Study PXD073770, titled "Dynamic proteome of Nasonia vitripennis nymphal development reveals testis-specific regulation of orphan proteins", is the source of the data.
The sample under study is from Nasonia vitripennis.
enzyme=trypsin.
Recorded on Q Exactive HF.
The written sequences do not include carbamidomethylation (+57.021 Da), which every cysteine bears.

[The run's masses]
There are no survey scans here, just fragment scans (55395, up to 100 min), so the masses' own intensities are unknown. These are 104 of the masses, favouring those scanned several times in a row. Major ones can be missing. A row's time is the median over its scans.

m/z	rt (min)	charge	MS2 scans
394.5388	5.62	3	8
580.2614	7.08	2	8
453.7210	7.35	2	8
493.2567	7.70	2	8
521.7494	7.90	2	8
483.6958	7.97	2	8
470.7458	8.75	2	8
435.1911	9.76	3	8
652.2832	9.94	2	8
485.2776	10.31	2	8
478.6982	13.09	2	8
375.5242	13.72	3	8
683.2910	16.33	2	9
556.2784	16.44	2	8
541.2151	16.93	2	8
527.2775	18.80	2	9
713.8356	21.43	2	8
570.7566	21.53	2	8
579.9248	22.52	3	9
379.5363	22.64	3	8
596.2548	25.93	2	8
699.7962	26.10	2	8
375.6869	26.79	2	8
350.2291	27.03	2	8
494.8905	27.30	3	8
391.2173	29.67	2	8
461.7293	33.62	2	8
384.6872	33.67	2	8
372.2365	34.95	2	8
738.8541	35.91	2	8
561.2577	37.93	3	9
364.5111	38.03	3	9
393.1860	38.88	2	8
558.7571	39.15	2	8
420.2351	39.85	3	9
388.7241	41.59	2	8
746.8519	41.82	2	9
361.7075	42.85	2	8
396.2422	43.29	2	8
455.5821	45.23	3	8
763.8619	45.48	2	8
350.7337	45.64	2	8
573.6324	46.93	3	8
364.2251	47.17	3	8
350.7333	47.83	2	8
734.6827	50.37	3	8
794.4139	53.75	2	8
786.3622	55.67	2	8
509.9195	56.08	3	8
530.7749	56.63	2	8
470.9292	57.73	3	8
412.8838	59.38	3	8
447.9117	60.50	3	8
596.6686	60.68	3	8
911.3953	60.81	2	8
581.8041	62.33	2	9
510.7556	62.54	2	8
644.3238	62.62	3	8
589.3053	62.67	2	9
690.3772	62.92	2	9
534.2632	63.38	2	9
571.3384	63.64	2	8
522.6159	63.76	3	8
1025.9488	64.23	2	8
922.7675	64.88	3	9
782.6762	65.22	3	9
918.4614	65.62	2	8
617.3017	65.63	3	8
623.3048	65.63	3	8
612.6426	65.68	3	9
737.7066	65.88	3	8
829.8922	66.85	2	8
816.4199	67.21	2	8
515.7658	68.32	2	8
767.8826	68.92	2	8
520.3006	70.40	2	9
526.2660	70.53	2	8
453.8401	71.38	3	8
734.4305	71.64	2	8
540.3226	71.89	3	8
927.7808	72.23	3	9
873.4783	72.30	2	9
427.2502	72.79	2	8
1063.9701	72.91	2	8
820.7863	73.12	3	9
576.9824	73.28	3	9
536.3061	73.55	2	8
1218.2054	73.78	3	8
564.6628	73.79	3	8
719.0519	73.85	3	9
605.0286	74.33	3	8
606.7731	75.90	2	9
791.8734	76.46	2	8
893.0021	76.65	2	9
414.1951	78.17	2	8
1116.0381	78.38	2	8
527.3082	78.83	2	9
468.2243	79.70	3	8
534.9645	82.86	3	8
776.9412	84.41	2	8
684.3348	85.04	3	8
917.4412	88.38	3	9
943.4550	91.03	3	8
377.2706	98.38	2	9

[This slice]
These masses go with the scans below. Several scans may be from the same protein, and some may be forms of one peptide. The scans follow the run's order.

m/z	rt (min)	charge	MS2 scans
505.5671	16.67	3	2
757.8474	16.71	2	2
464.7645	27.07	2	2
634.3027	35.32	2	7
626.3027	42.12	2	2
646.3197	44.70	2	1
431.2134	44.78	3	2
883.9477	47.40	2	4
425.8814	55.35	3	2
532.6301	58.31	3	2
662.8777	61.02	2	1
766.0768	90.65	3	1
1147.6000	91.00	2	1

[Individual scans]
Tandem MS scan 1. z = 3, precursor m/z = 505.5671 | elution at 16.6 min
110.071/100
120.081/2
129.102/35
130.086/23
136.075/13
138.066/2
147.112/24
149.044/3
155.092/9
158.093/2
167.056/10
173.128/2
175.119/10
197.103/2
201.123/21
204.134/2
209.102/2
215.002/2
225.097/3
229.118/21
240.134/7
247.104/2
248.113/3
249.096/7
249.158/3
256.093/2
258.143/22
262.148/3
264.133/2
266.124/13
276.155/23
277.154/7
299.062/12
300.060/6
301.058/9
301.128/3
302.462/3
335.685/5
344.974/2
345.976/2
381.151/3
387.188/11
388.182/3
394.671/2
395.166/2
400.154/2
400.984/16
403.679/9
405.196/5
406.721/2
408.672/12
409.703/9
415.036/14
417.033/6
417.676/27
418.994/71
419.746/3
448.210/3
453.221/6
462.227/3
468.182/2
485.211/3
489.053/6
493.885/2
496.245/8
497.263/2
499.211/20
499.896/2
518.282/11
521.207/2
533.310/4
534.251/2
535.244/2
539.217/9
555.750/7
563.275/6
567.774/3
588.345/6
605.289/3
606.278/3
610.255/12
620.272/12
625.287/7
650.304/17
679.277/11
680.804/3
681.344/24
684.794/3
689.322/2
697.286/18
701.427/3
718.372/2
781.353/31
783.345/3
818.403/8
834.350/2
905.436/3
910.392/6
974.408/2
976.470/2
Interpreted peaks: 147.112 (y1), 276.155 (y2), 405.196 (y3), 518.282 (y4), 681.344 (y5), 818.403 (y6), 409.703 (y6++), 905.436 (y7), 453.221 (y7++), 976.470 (y8), 567.774 (y10++), 625.287 (y11++), 689.322 (y12++), 266.124 (b2), 381.151 (b3), 468.182 (b4), 539.217 (b5), 610.255 (b6), 697.286 (b7), 834.350 (b8), 417.676 (b8++), 499.211 (b9++), 555.750 (b10++), 620.272 (b11++), 684.794 (b12++), 129.102 (y1-H2O), 130.086 (y1-NH3), 258.143 (y2-H2O), 387.188 (y3-H2O), 680.804 (y12-NH3++), 248.113 (b2-H2O), 249.096 (b2-NH3), 521.207 (b5-H2O), 679.277 (b7-H2O), 408.672 (b8-H2O++), 499.896 (prec-NH3+++), 197.103 (int SH-CO), 225.097 (int SH), 249.158 (int YI-CO), 277.154 (int YI), 301.128 (int HY), 110.071 (imm. H), 136.075 (imm. Y)
Candidate: HQDSAASHYIEEK [99%]
Source protein: Ferritin (100122197, A0A7M7R1Q0)

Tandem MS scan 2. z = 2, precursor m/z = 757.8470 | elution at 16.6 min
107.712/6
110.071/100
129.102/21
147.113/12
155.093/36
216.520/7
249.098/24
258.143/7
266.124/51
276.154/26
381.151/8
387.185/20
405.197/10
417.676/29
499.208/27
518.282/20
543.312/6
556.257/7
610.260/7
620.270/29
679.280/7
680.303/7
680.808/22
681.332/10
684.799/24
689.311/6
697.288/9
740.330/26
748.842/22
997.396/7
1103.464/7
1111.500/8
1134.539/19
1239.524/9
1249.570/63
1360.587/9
Same neutral mass as scan 1, at another charge and at about the same time. The peaks in common include scan 1's b9++, b11++, b12++, y1, y2, y3, y4 and y12++.
Interpreted peaks: 147.113 (y1), 276.154 (y2), 405.197 (y3), 518.282 (y4), 1134.539 (y10), 1249.570 (y11), 689.311 (y12++), 266.124 (b2), 381.151 (b3), 610.260 (b6), 697.288 (b7), 417.676 (b8++), 997.396 (b9), 499.208 (b9++), 1239.524 (b11), 620.270 (b11++), 684.799 (b12++), 129.102 (y1-H2O), 258.143 (y2-H2O), 387.185 (y3-H2O), 1360.587 (y12-NH3), 680.303 (y12-H2O++), 680.808 (y12-NH3++), 249.098 (b2-NH3), 679.280 (b7-H2O), 748.842 (prec-H2O++), 110.071 (imm. H)
Candidate: HQDSAASHYIEEK [99%]
Source protein: Ferritin (100122197, A0A7M7R1Q0)

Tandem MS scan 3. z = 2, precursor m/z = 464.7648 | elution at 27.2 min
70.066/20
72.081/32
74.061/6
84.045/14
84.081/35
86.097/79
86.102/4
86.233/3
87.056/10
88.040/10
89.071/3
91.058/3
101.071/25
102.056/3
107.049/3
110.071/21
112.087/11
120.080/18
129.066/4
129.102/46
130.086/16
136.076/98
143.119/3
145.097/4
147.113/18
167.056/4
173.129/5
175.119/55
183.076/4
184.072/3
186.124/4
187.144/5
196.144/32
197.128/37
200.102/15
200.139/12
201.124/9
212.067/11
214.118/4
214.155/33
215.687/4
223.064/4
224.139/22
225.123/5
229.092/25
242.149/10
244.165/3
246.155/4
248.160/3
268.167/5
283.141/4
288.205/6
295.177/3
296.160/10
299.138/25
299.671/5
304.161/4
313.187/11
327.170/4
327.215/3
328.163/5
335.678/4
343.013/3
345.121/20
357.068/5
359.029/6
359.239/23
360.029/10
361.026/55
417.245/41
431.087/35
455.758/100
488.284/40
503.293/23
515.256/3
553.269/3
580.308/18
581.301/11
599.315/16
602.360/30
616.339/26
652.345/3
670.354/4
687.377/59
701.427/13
Interpreted peaks: 175.119 (y1), 288.205 (y2), 359.239 (y3), 488.284 (y4), 616.339 (y5), 687.377 (y6), 242.149 (b2), 313.187 (b3), 599.315 (y5-NH3), 299.671 (y5-H2O++), 670.354 (y6-NH3), 335.678 (y6-NH3++), 224.139 (b2-H2O), 225.123 (b2-NH3), 295.177 (b3-H2O), 296.160 (b3-NH3), 553.269 (b5-NH3), 101.071 (a1), 214.155 (a2), 455.758 (prec-H2O++), 84.045 (imm. E-H2O), 86.097 (imm. L/I), 102.056 (imm. E), 112.087 (imm. R-NH3)
Candidate: QLAQEALR [99%]
Source protein: Ferritin (100122197, A0A7M7R1Q0)
Likely interfering peptide: NNVVNTLR/2 at m/z 465.26, with 229.092 (b2), 328.163 (b3), 503.293 (y4), 602.360 (y5), 701.427 (y6)

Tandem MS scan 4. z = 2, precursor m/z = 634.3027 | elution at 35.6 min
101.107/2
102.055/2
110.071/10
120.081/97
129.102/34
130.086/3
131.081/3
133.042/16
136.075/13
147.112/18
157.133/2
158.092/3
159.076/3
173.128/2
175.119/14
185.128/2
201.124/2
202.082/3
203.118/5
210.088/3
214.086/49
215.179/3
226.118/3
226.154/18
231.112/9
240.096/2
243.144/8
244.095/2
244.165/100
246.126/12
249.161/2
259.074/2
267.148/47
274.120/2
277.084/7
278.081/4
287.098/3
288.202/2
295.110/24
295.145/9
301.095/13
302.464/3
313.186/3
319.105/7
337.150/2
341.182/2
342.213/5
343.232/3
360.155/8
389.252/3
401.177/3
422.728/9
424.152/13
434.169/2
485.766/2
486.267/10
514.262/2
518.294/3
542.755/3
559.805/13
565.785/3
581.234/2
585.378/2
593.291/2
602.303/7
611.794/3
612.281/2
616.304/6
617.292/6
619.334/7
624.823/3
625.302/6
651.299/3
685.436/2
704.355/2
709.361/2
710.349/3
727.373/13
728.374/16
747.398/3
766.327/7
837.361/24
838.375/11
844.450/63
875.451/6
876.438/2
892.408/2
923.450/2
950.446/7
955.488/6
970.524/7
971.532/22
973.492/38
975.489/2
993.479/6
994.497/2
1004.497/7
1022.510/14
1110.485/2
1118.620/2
Interpreted peaks: 175.119 (y1), 288.202 (y2), 389.252 (y3), 518.294 (y4), 619.334 (y5), 747.398 (y6), 844.450 (y7), 422.728 (y7++), 973.492 (y8), 295.110 (b2), 424.152 (b3), 158.092 (y1-NH3), 955.488 (y8-H2O), 231.112 (b2-CH4SO), 360.155 (b3-CH4SO), 602.303 (prec-CH4SO++), 625.302 (prec-H2O++), 102.055 (imm. E), 120.081 (imm. F)
Candidate: FM[+15.9949]EPQTETIR [99%]
Source protein: Ferritin (100122197, A0A7M7R1Q0)
Likely interfering peptide: GTCIADEYDPK/2 at m/z 634.78, with 147.112 (y1), 159.076 (b2), 244.165 (y2), 319.105 (b3), 651.299 (y5), 766.327 (y6), 837.361 (y7), 950.446 (y8)

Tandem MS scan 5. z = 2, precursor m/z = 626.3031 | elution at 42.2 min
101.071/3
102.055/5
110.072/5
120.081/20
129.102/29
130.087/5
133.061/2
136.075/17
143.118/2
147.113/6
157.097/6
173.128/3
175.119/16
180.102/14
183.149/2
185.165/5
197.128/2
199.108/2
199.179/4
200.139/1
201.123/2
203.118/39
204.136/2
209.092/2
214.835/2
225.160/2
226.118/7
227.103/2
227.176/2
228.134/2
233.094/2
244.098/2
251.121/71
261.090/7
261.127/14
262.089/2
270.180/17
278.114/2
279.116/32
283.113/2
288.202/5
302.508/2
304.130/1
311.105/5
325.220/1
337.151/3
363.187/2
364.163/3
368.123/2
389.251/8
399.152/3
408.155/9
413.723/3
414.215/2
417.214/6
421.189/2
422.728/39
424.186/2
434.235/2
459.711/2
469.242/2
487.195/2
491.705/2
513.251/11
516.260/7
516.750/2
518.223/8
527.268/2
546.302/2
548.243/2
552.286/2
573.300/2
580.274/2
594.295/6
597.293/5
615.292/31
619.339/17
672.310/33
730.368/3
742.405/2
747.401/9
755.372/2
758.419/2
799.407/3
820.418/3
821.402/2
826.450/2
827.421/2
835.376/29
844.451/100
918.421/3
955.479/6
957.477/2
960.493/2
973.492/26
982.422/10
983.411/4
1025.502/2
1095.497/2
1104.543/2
Compared with scan 4, the neutral mass is about 16.00 Da lighter. Recurring here: that scan's y1, y2, y3, y5, y6, y7, y7++ and y8. Moved by the same mass: that scan's b2 to 279.116, b3 to 408.155.
Interpreted peaks: 175.119 (y1), 288.202 (y2), 389.251 (y3), 619.339 (y5), 747.401 (y6), 844.451 (y7), 422.728 (y7++), 973.492 (y8), 1104.543 (y9), 279.116 (b2), 408.155 (b3), 730.368 (y6-NH3), 827.421 (y7-NH3), 413.723 (y7-H2O++), 414.215 (y7-NH3++), 955.479 (y8-H2O), 487.195 (b4-H2O), 251.121 (a2), 199.108 (int EP-CO), 209.092 (int EP-H2O), 226.118 (int PQ), 227.103 (int EP), 233.094 (int ME-CO), 261.090 (int ME), 101.071 (imm. Q), 102.055 (imm. E), 120.081 (imm. F)
Candidate: FMEPQTETIR [99%]
Source protein: Ferritin (100122197, A0A7M7R1Q0)
Likely interfering peptide: GVLM[+15.9949]YGPPGCGK/2 at m/z 626.30, with 147.113 (y1), 157.097 (b2), 204.136 (y2), 270.180 (b3), 364.163 (y3), 417.214 (b4), 421.189 (y4), 615.292 (y6), 672.310 (y7), 835.376 (y8), 1095.497 (y10)

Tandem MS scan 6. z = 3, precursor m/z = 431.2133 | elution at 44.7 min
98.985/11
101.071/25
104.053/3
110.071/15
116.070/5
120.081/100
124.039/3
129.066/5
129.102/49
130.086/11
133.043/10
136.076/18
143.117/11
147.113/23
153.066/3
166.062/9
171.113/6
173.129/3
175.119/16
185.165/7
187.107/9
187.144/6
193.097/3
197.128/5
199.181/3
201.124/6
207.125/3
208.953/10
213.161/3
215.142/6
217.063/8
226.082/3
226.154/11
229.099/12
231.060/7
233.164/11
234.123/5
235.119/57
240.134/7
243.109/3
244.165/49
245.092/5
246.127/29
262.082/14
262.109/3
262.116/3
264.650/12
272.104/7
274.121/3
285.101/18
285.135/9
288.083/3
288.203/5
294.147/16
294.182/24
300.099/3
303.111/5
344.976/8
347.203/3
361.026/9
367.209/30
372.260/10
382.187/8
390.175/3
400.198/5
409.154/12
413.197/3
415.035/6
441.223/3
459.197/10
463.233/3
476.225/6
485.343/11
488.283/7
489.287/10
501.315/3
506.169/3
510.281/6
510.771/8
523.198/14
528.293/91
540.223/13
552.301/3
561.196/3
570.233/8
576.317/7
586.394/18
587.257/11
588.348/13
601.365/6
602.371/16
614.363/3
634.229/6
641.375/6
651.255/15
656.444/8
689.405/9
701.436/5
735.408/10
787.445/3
Interpreted peaks: 147.113 (y1), 294.182 (y2), 528.293 (y4), 264.650 (y4++), 641.375 (y5), 409.154 (b3), 523.198 (b4), 651.255 (b5), 129.102 (y1-H2O), 130.086 (y1-NH3), 510.281 (y4-H2O), 459.197 (b4-CH4SO), 506.169 (b4-NH3), 587.257 (b5-CH4SO), 634.229 (b5-NH3), 382.187 (int PHF), 390.175 (int FNQ), 101.071 (imm. Q), 104.053 (imm. M), 110.071 (imm. H), 120.081 (imm. F)
Candidate: M[+15.9949]NFNQLPHFK [99%]
Source protein: Ferritin (100122197, A0A7M7R1Q0)
Likely interfering peptide: CLDDGFTLKPK/3 at m/z 431.89, with 244.165 (y2), 274.121 (b2), 372.260 (y3), 485.343 (y4), 561.196 (b5), 586.394 (y5)

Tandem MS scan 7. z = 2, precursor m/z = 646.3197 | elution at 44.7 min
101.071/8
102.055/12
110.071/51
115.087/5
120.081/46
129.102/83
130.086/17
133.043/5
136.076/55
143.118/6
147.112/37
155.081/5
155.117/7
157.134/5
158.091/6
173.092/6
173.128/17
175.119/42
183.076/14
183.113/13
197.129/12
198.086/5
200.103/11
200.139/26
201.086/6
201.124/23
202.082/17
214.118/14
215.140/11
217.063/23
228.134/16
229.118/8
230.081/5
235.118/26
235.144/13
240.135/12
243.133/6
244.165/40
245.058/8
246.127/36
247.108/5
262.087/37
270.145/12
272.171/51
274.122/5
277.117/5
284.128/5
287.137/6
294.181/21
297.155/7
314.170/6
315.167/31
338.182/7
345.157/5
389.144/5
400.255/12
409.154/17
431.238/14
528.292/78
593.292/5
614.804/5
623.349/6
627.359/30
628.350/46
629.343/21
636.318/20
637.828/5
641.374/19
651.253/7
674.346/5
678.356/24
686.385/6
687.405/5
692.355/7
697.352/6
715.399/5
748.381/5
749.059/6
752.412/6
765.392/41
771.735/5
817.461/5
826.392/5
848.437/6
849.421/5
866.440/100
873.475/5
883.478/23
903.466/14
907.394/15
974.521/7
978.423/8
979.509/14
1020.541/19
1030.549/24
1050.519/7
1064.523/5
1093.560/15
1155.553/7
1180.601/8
The same neutral mass as scan 6, in a different charge state and at about the same time. Recurring here: scan 6's b3, b5, y1, y2, y4 and y5.
Interpreted peaks: 147.112 (y1), 294.181 (y2), 431.238 (y3), 528.292 (y4), 641.374 (y5), 883.478 (y7), 1030.549 (y8), 262.087 (b2), 409.154 (b3), 651.253 (b5), 129.102 (y1-H2O), 130.086 (y1-NH3), 752.412 (y6-NH3), 866.440 (y7-NH3), 198.086 (b2-CH4SO), 245.058 (b2-NH3), 345.157 (b3-CH4SO), 101.071 (imm. Q), 110.071 (imm. H), 120.081 (imm. F)
Candidate: M[+15.9949]NFNQLPHFK [90%]
Source protein: Ferritin (100122197, A0A7M7R1Q0)

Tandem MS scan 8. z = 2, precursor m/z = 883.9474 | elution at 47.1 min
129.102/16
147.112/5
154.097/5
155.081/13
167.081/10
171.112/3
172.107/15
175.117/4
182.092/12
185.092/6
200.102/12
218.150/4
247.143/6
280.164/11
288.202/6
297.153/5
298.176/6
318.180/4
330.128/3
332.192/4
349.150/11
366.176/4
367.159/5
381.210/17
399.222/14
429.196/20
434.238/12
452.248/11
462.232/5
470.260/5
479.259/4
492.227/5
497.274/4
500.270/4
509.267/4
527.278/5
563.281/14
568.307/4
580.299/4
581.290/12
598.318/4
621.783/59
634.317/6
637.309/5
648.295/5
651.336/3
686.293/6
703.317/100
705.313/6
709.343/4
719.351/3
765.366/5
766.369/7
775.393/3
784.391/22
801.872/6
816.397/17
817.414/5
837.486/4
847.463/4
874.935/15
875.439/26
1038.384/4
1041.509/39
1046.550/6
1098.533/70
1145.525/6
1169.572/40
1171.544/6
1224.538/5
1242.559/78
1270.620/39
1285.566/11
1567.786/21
Interpreted peaks: 147.112 (y1), 218.150 (y2), 332.192 (y3), 492.227 (y4), 703.317 (y6), 816.397 (y7), 1041.509 (y9), 1098.533 (y10), 1169.572 (y11), 1270.620 (y12), 1567.786 (y15), 784.391 (y15++), 200.102 (b2), 297.153 (b3), 497.274 (b5), 598.318 (b6), 129.102 (y1-H2O), 686.293 (y6-NH3), 775.393 (y15-H2O++), 182.092 (b2-H2O), 366.176 (b4-H2O), 367.159 (b4-NH3), 479.259 (b5-H2O), 580.299 (b6-H2O), 581.290 (b6-NH3), 651.336 (b7-H2O), 709.343 (b8-NH3), 1046.550 (b11-H2O), 172.107 (a2), 874.935 (prec-H2O++), 875.439 (prec-NH3++), 155.081 (int GP), 167.081 (int PS-H2O), 185.092 (int PS), 280.164 (int PSL-H2O), 298.176 (int PSL), 399.222 (int PSLT), 470.260 (int PSLTA), 527.278 (int PSLTAG)
Candidate: QAPSLTAGPQLPNCNAK [99%]
Source protein: Ferritin (100122197, A0A7M7R1Q0)

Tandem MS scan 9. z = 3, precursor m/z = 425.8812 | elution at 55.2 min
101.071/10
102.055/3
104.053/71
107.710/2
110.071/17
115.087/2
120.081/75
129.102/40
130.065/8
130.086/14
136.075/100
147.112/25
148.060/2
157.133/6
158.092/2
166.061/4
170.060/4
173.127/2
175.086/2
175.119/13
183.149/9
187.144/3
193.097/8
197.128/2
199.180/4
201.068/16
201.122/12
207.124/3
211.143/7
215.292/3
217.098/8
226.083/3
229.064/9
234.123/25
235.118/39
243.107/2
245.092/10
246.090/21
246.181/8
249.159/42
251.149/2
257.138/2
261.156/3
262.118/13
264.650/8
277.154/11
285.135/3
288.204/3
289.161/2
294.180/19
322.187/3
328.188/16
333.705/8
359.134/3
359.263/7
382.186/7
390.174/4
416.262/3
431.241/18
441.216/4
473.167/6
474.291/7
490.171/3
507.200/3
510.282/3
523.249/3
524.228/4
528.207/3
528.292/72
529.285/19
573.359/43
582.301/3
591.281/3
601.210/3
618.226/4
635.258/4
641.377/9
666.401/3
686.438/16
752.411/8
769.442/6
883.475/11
Relative to scan 6, the neutral mass is about 16.00 Da lighter. The peaks in common include scan 6's y1, y2, y4, y4++ and y5. Moved by the same mass: that scan's b4 to 507.200, b5 to 635.258.
Interpreted peaks: 147.112 (y1), 294.180 (y2), 431.241 (y3), 528.292 (y4), 264.650 (y4++), 641.377 (y5), 883.475 (y7), 246.090 (b2), 507.200 (b4), 635.258 (b5), 129.102 (y1-H2O), 130.086 (y1-NH3), 277.154 (y2-NH3), 510.282 (y4-H2O), 752.411 (y6-NH3), 229.064 (b2-NH3), 490.171 (b4-NH3), 618.226 (b5-NH3), 183.149 (int LP-CO), 207.124 (int PH-CO), 211.143 (int LP), 234.123 (int NF-CO), 235.118 (int PH), 243.107 (int NQ), 257.138 (int HF-CO), 262.118 (int NF), 285.135 (int HF), 382.186 (int PHF), 390.174 (int FNQ), 101.071 (imm. Q), 104.053 (imm. M), 110.071 (imm. H), 120.081 (imm. F)
Candidate: MNFNQLPHFK [99%]
Source protein: Ferritin (100122197, A0A7M7R1Q0)

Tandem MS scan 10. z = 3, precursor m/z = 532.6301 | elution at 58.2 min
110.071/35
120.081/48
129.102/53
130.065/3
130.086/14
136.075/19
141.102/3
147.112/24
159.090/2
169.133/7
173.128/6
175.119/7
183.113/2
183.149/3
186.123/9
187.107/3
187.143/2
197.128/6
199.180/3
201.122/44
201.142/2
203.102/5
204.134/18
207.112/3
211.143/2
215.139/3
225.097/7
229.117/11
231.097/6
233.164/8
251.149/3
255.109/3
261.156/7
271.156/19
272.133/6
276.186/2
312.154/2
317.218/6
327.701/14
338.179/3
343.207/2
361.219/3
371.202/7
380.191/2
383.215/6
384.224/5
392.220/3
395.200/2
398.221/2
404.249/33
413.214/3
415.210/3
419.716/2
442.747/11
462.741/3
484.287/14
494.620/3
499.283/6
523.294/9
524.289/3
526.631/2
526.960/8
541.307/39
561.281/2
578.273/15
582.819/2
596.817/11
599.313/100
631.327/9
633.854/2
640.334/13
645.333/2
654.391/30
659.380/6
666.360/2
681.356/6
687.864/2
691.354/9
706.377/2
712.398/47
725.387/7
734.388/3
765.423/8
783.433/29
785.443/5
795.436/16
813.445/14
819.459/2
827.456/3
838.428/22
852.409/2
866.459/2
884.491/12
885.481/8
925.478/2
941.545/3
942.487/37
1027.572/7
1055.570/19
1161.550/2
Interpreted peaks: 147.112 (y1), 204.134 (y2), 317.218 (y3), 404.249 (y4), 541.307 (y5), 271.156 (y5++), 654.391 (y6), 327.701 (y6++), 783.433 (y7), 392.220 (y7++), 442.747 (y8++), 499.283 (y9++), 272.133 (b2), 371.202 (b3), 484.287 (b4), 599.313 (b5), 712.398 (b6), 813.445 (b7), 942.487 (b8), 1055.570 (b9), 596.817 (b10++), 640.334 (b11++), 725.387 (b13++), 129.102 (y1-H2O), 130.086 (y1-NH3), 186.123 (y2-H2O), 187.107 (y2-NH3), 523.294 (y5-H2O), 765.423 (y7-H2O), 383.215 (y7-H2O++), 255.109 (b2-NH3), 795.436 (b7-H2O), 398.221 (b7-H2O++), 462.741 (b8-H2O++), 631.327 (b11-H2O++), 687.864 (b12-H2O++), 343.207 (a3), 1027.572 (a9), 526.631 (prec-H2O+++), 173.128 (int SL-CO), 183.113 (int SL-H2O), 187.143 (int LT-CO), 197.128 (int LT-H2O), 201.122 (int SL), 203.102 (int TE-CO), 215.139 (int LT), 225.097 (int HS), 229.117 (int LD), 231.097 (int TE), 251.149 (int LH), 338.179 (int LHS), 380.191 (int ELH), 395.200 (int HSLG), 110.071 (imm. H)
Candidate: DRVLDLTELHSLGK [99%]
Source protein: Ferritin (100122197, A0A7M7R1Q0)

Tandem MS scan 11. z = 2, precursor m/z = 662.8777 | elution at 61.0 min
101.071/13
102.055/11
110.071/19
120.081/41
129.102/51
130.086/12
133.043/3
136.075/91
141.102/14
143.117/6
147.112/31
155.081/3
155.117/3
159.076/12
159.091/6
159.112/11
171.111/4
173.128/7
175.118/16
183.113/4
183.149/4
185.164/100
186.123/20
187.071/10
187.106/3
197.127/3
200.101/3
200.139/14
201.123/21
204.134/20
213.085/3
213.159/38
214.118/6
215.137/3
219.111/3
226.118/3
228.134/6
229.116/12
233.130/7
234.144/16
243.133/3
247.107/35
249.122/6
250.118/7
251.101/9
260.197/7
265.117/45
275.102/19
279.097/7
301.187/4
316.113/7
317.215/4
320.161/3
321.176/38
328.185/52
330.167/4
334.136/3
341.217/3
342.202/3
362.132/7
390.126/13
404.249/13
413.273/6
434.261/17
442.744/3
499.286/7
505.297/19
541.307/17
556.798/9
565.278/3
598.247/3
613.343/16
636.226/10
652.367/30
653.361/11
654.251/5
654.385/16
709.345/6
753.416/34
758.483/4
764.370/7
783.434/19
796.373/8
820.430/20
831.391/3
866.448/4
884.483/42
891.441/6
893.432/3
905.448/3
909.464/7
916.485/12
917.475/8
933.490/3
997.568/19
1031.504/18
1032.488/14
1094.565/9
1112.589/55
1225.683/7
Relative to scan 10, the neutral mass is about 271.13 Da lighter. Recurring here: scan 10's y2, y3, y4, y5, y6, y7, y8++ and y9++. Moved by the same mass: that scan's b4 to 213.159 (b2 here), b5 to 328.185 (b3 here).
Interpreted peaks: 147.112 (y1), 204.134 (y2), 317.215 (y3), 404.249 (y4), 541.307 (y5), 654.385 (y6), 783.434 (y7), 884.483 (y8), 442.744 (y8++), 997.568 (y9), 499.286 (y9++), 1112.589 (y10), 556.798 (y10++), 1225.683 (y11), 613.343 (y11++), 213.159 (b2), 328.185 (b3), 129.102 (y1-H2O), 130.086 (y1-NH3), 186.123 (y2-H2O), 187.106 (y2-NH3), 185.164 (a2), 330.167 (int DLT), 342.202 (int LDL), 102.055 (imm. E), 110.071 (imm. H)
Candidate: VLDLTELHSLGK [99%]
Source protein: Ferritin (100122197, A0A7M7R1Q0)
Likely interfering peptide: EYDYTFAISSK/2 at m/z 662.31, with 234.144 (y2), 321.176 (y3), 434.261 (y4), 505.297 (y5), 652.367 (y6), 753.416 (y7), 1031.504 (y9)

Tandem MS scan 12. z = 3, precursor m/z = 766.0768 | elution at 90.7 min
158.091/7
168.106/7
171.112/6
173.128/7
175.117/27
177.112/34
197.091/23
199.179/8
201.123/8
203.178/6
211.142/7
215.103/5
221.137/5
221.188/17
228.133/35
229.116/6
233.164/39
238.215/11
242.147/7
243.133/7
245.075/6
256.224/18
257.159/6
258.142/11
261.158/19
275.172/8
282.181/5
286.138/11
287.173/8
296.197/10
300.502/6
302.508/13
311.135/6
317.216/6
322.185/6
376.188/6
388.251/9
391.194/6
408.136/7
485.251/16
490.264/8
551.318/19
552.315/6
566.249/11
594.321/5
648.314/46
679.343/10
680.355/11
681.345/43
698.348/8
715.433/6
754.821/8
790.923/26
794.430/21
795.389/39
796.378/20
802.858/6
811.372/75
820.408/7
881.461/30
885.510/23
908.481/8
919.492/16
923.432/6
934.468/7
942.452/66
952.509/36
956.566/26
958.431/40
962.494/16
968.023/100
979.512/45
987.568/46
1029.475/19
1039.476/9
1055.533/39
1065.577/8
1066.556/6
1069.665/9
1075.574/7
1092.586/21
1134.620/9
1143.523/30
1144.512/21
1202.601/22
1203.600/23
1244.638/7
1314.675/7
Interpreted peaks: 275.172 (y2), 388.251 (y3), 551.318 (y4), 680.355 (y5), 942.452 (y7), 1055.533 (y8), 1202.601 (y9), 171.112 (b2), 698.348 (b7), 795.389 (b8), 908.481 (b9), 979.512 (b10), 1092.586 (b11), 257.159 (y2-H2O), 258.142 (y2-NH3), 962.494 (b10-NH3), 1075.574 (b11-NH3), 282.181 (int APL), 408.136 (int DEY), 1203.600 (y9 isotope)
Candidate: GLLNNDAPLALFLFDEYLQK selected as M+2 [99%]
Source protein: Ferritin (100122197, A0A7M7R1Q0)

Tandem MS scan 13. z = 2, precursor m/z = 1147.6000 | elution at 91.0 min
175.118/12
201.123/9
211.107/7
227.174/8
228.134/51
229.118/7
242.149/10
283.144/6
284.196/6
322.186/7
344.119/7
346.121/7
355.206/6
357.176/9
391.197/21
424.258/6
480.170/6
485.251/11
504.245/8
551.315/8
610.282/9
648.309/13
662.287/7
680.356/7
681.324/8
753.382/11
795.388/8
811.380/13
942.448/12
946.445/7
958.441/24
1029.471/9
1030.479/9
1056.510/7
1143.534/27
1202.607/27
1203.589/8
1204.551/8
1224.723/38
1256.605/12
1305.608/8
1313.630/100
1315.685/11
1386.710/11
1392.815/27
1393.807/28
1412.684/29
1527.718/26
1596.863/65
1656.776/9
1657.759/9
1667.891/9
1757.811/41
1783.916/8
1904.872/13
Interpreted peaks: 551.315 (y4), 680.356 (y5), 942.448 (y7), 1202.607 (y9), 1315.685 (y10), 1386.710 (y11), 1596.863 (y13), 1667.891 (y14), 284.196 (b3), 795.388 (b8), 610.282 (b6-NH3), 681.324 (b7-NH3), 344.119 (int NND)
Candidate: GLLNNDAPLALFLFDEYLQK [90%]
Source protein: Ferritin (100122197, A0A7M7R1Q0)

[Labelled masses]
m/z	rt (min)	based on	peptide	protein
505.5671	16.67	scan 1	HQDSAASHYIEEK	Ferritin (A0A7M7R1Q0)
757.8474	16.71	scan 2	HQDSAASHYIEEK	Ferritin (A0A7M7R1Q0)
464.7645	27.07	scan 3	QLAQEALR	Ferritin (A0A7M7R1Q0)
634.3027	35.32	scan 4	FM[+15.9949]EPQTETIR	Ferritin (A0A7M7R1Q0)
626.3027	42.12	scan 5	FMEPQTETIR	Ferritin (A0A7M7R1Q0)
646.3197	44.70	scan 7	M[+15.9949]NFNQLPHFK	Ferritin (A0A7M7R1Q0)
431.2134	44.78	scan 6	M[+15.9949]NFNQLPHFK	Ferritin (A0A7M7R1Q0)
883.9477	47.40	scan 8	QAPSLTAGPQLPNCNAK	Ferritin (A0A7M7R1Q0)
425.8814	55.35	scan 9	MNFNQLPHFK	Ferritin (A0A7M7R1Q0)
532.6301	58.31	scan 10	DRVLDLTELHSLGK	Ferritin (A0A7M7R1Q0)
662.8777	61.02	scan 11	VLDLTELHSLGK	Ferritin (A0A7M7R1Q0)
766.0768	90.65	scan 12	GLLNNDAPLALFLFDEYLQK selected as M+2	Ferritin (A0A7M7R1Q0)
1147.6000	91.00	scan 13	GLLNNDAPLALFLFDEYLQK	Ferritin (A0A7M7R1Q0)

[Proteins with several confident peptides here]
- Scans 1, 2, 3, 4, 5, 6, 7, 8, 9, 10, 11, 12 and 13: 8 peptides of Ferritin (100122197, A0A7M7R1Q0). These scans cover residues 31-47, 118-127, 132-145, 152-159, 167-189 and 200-219 of its 221 residues.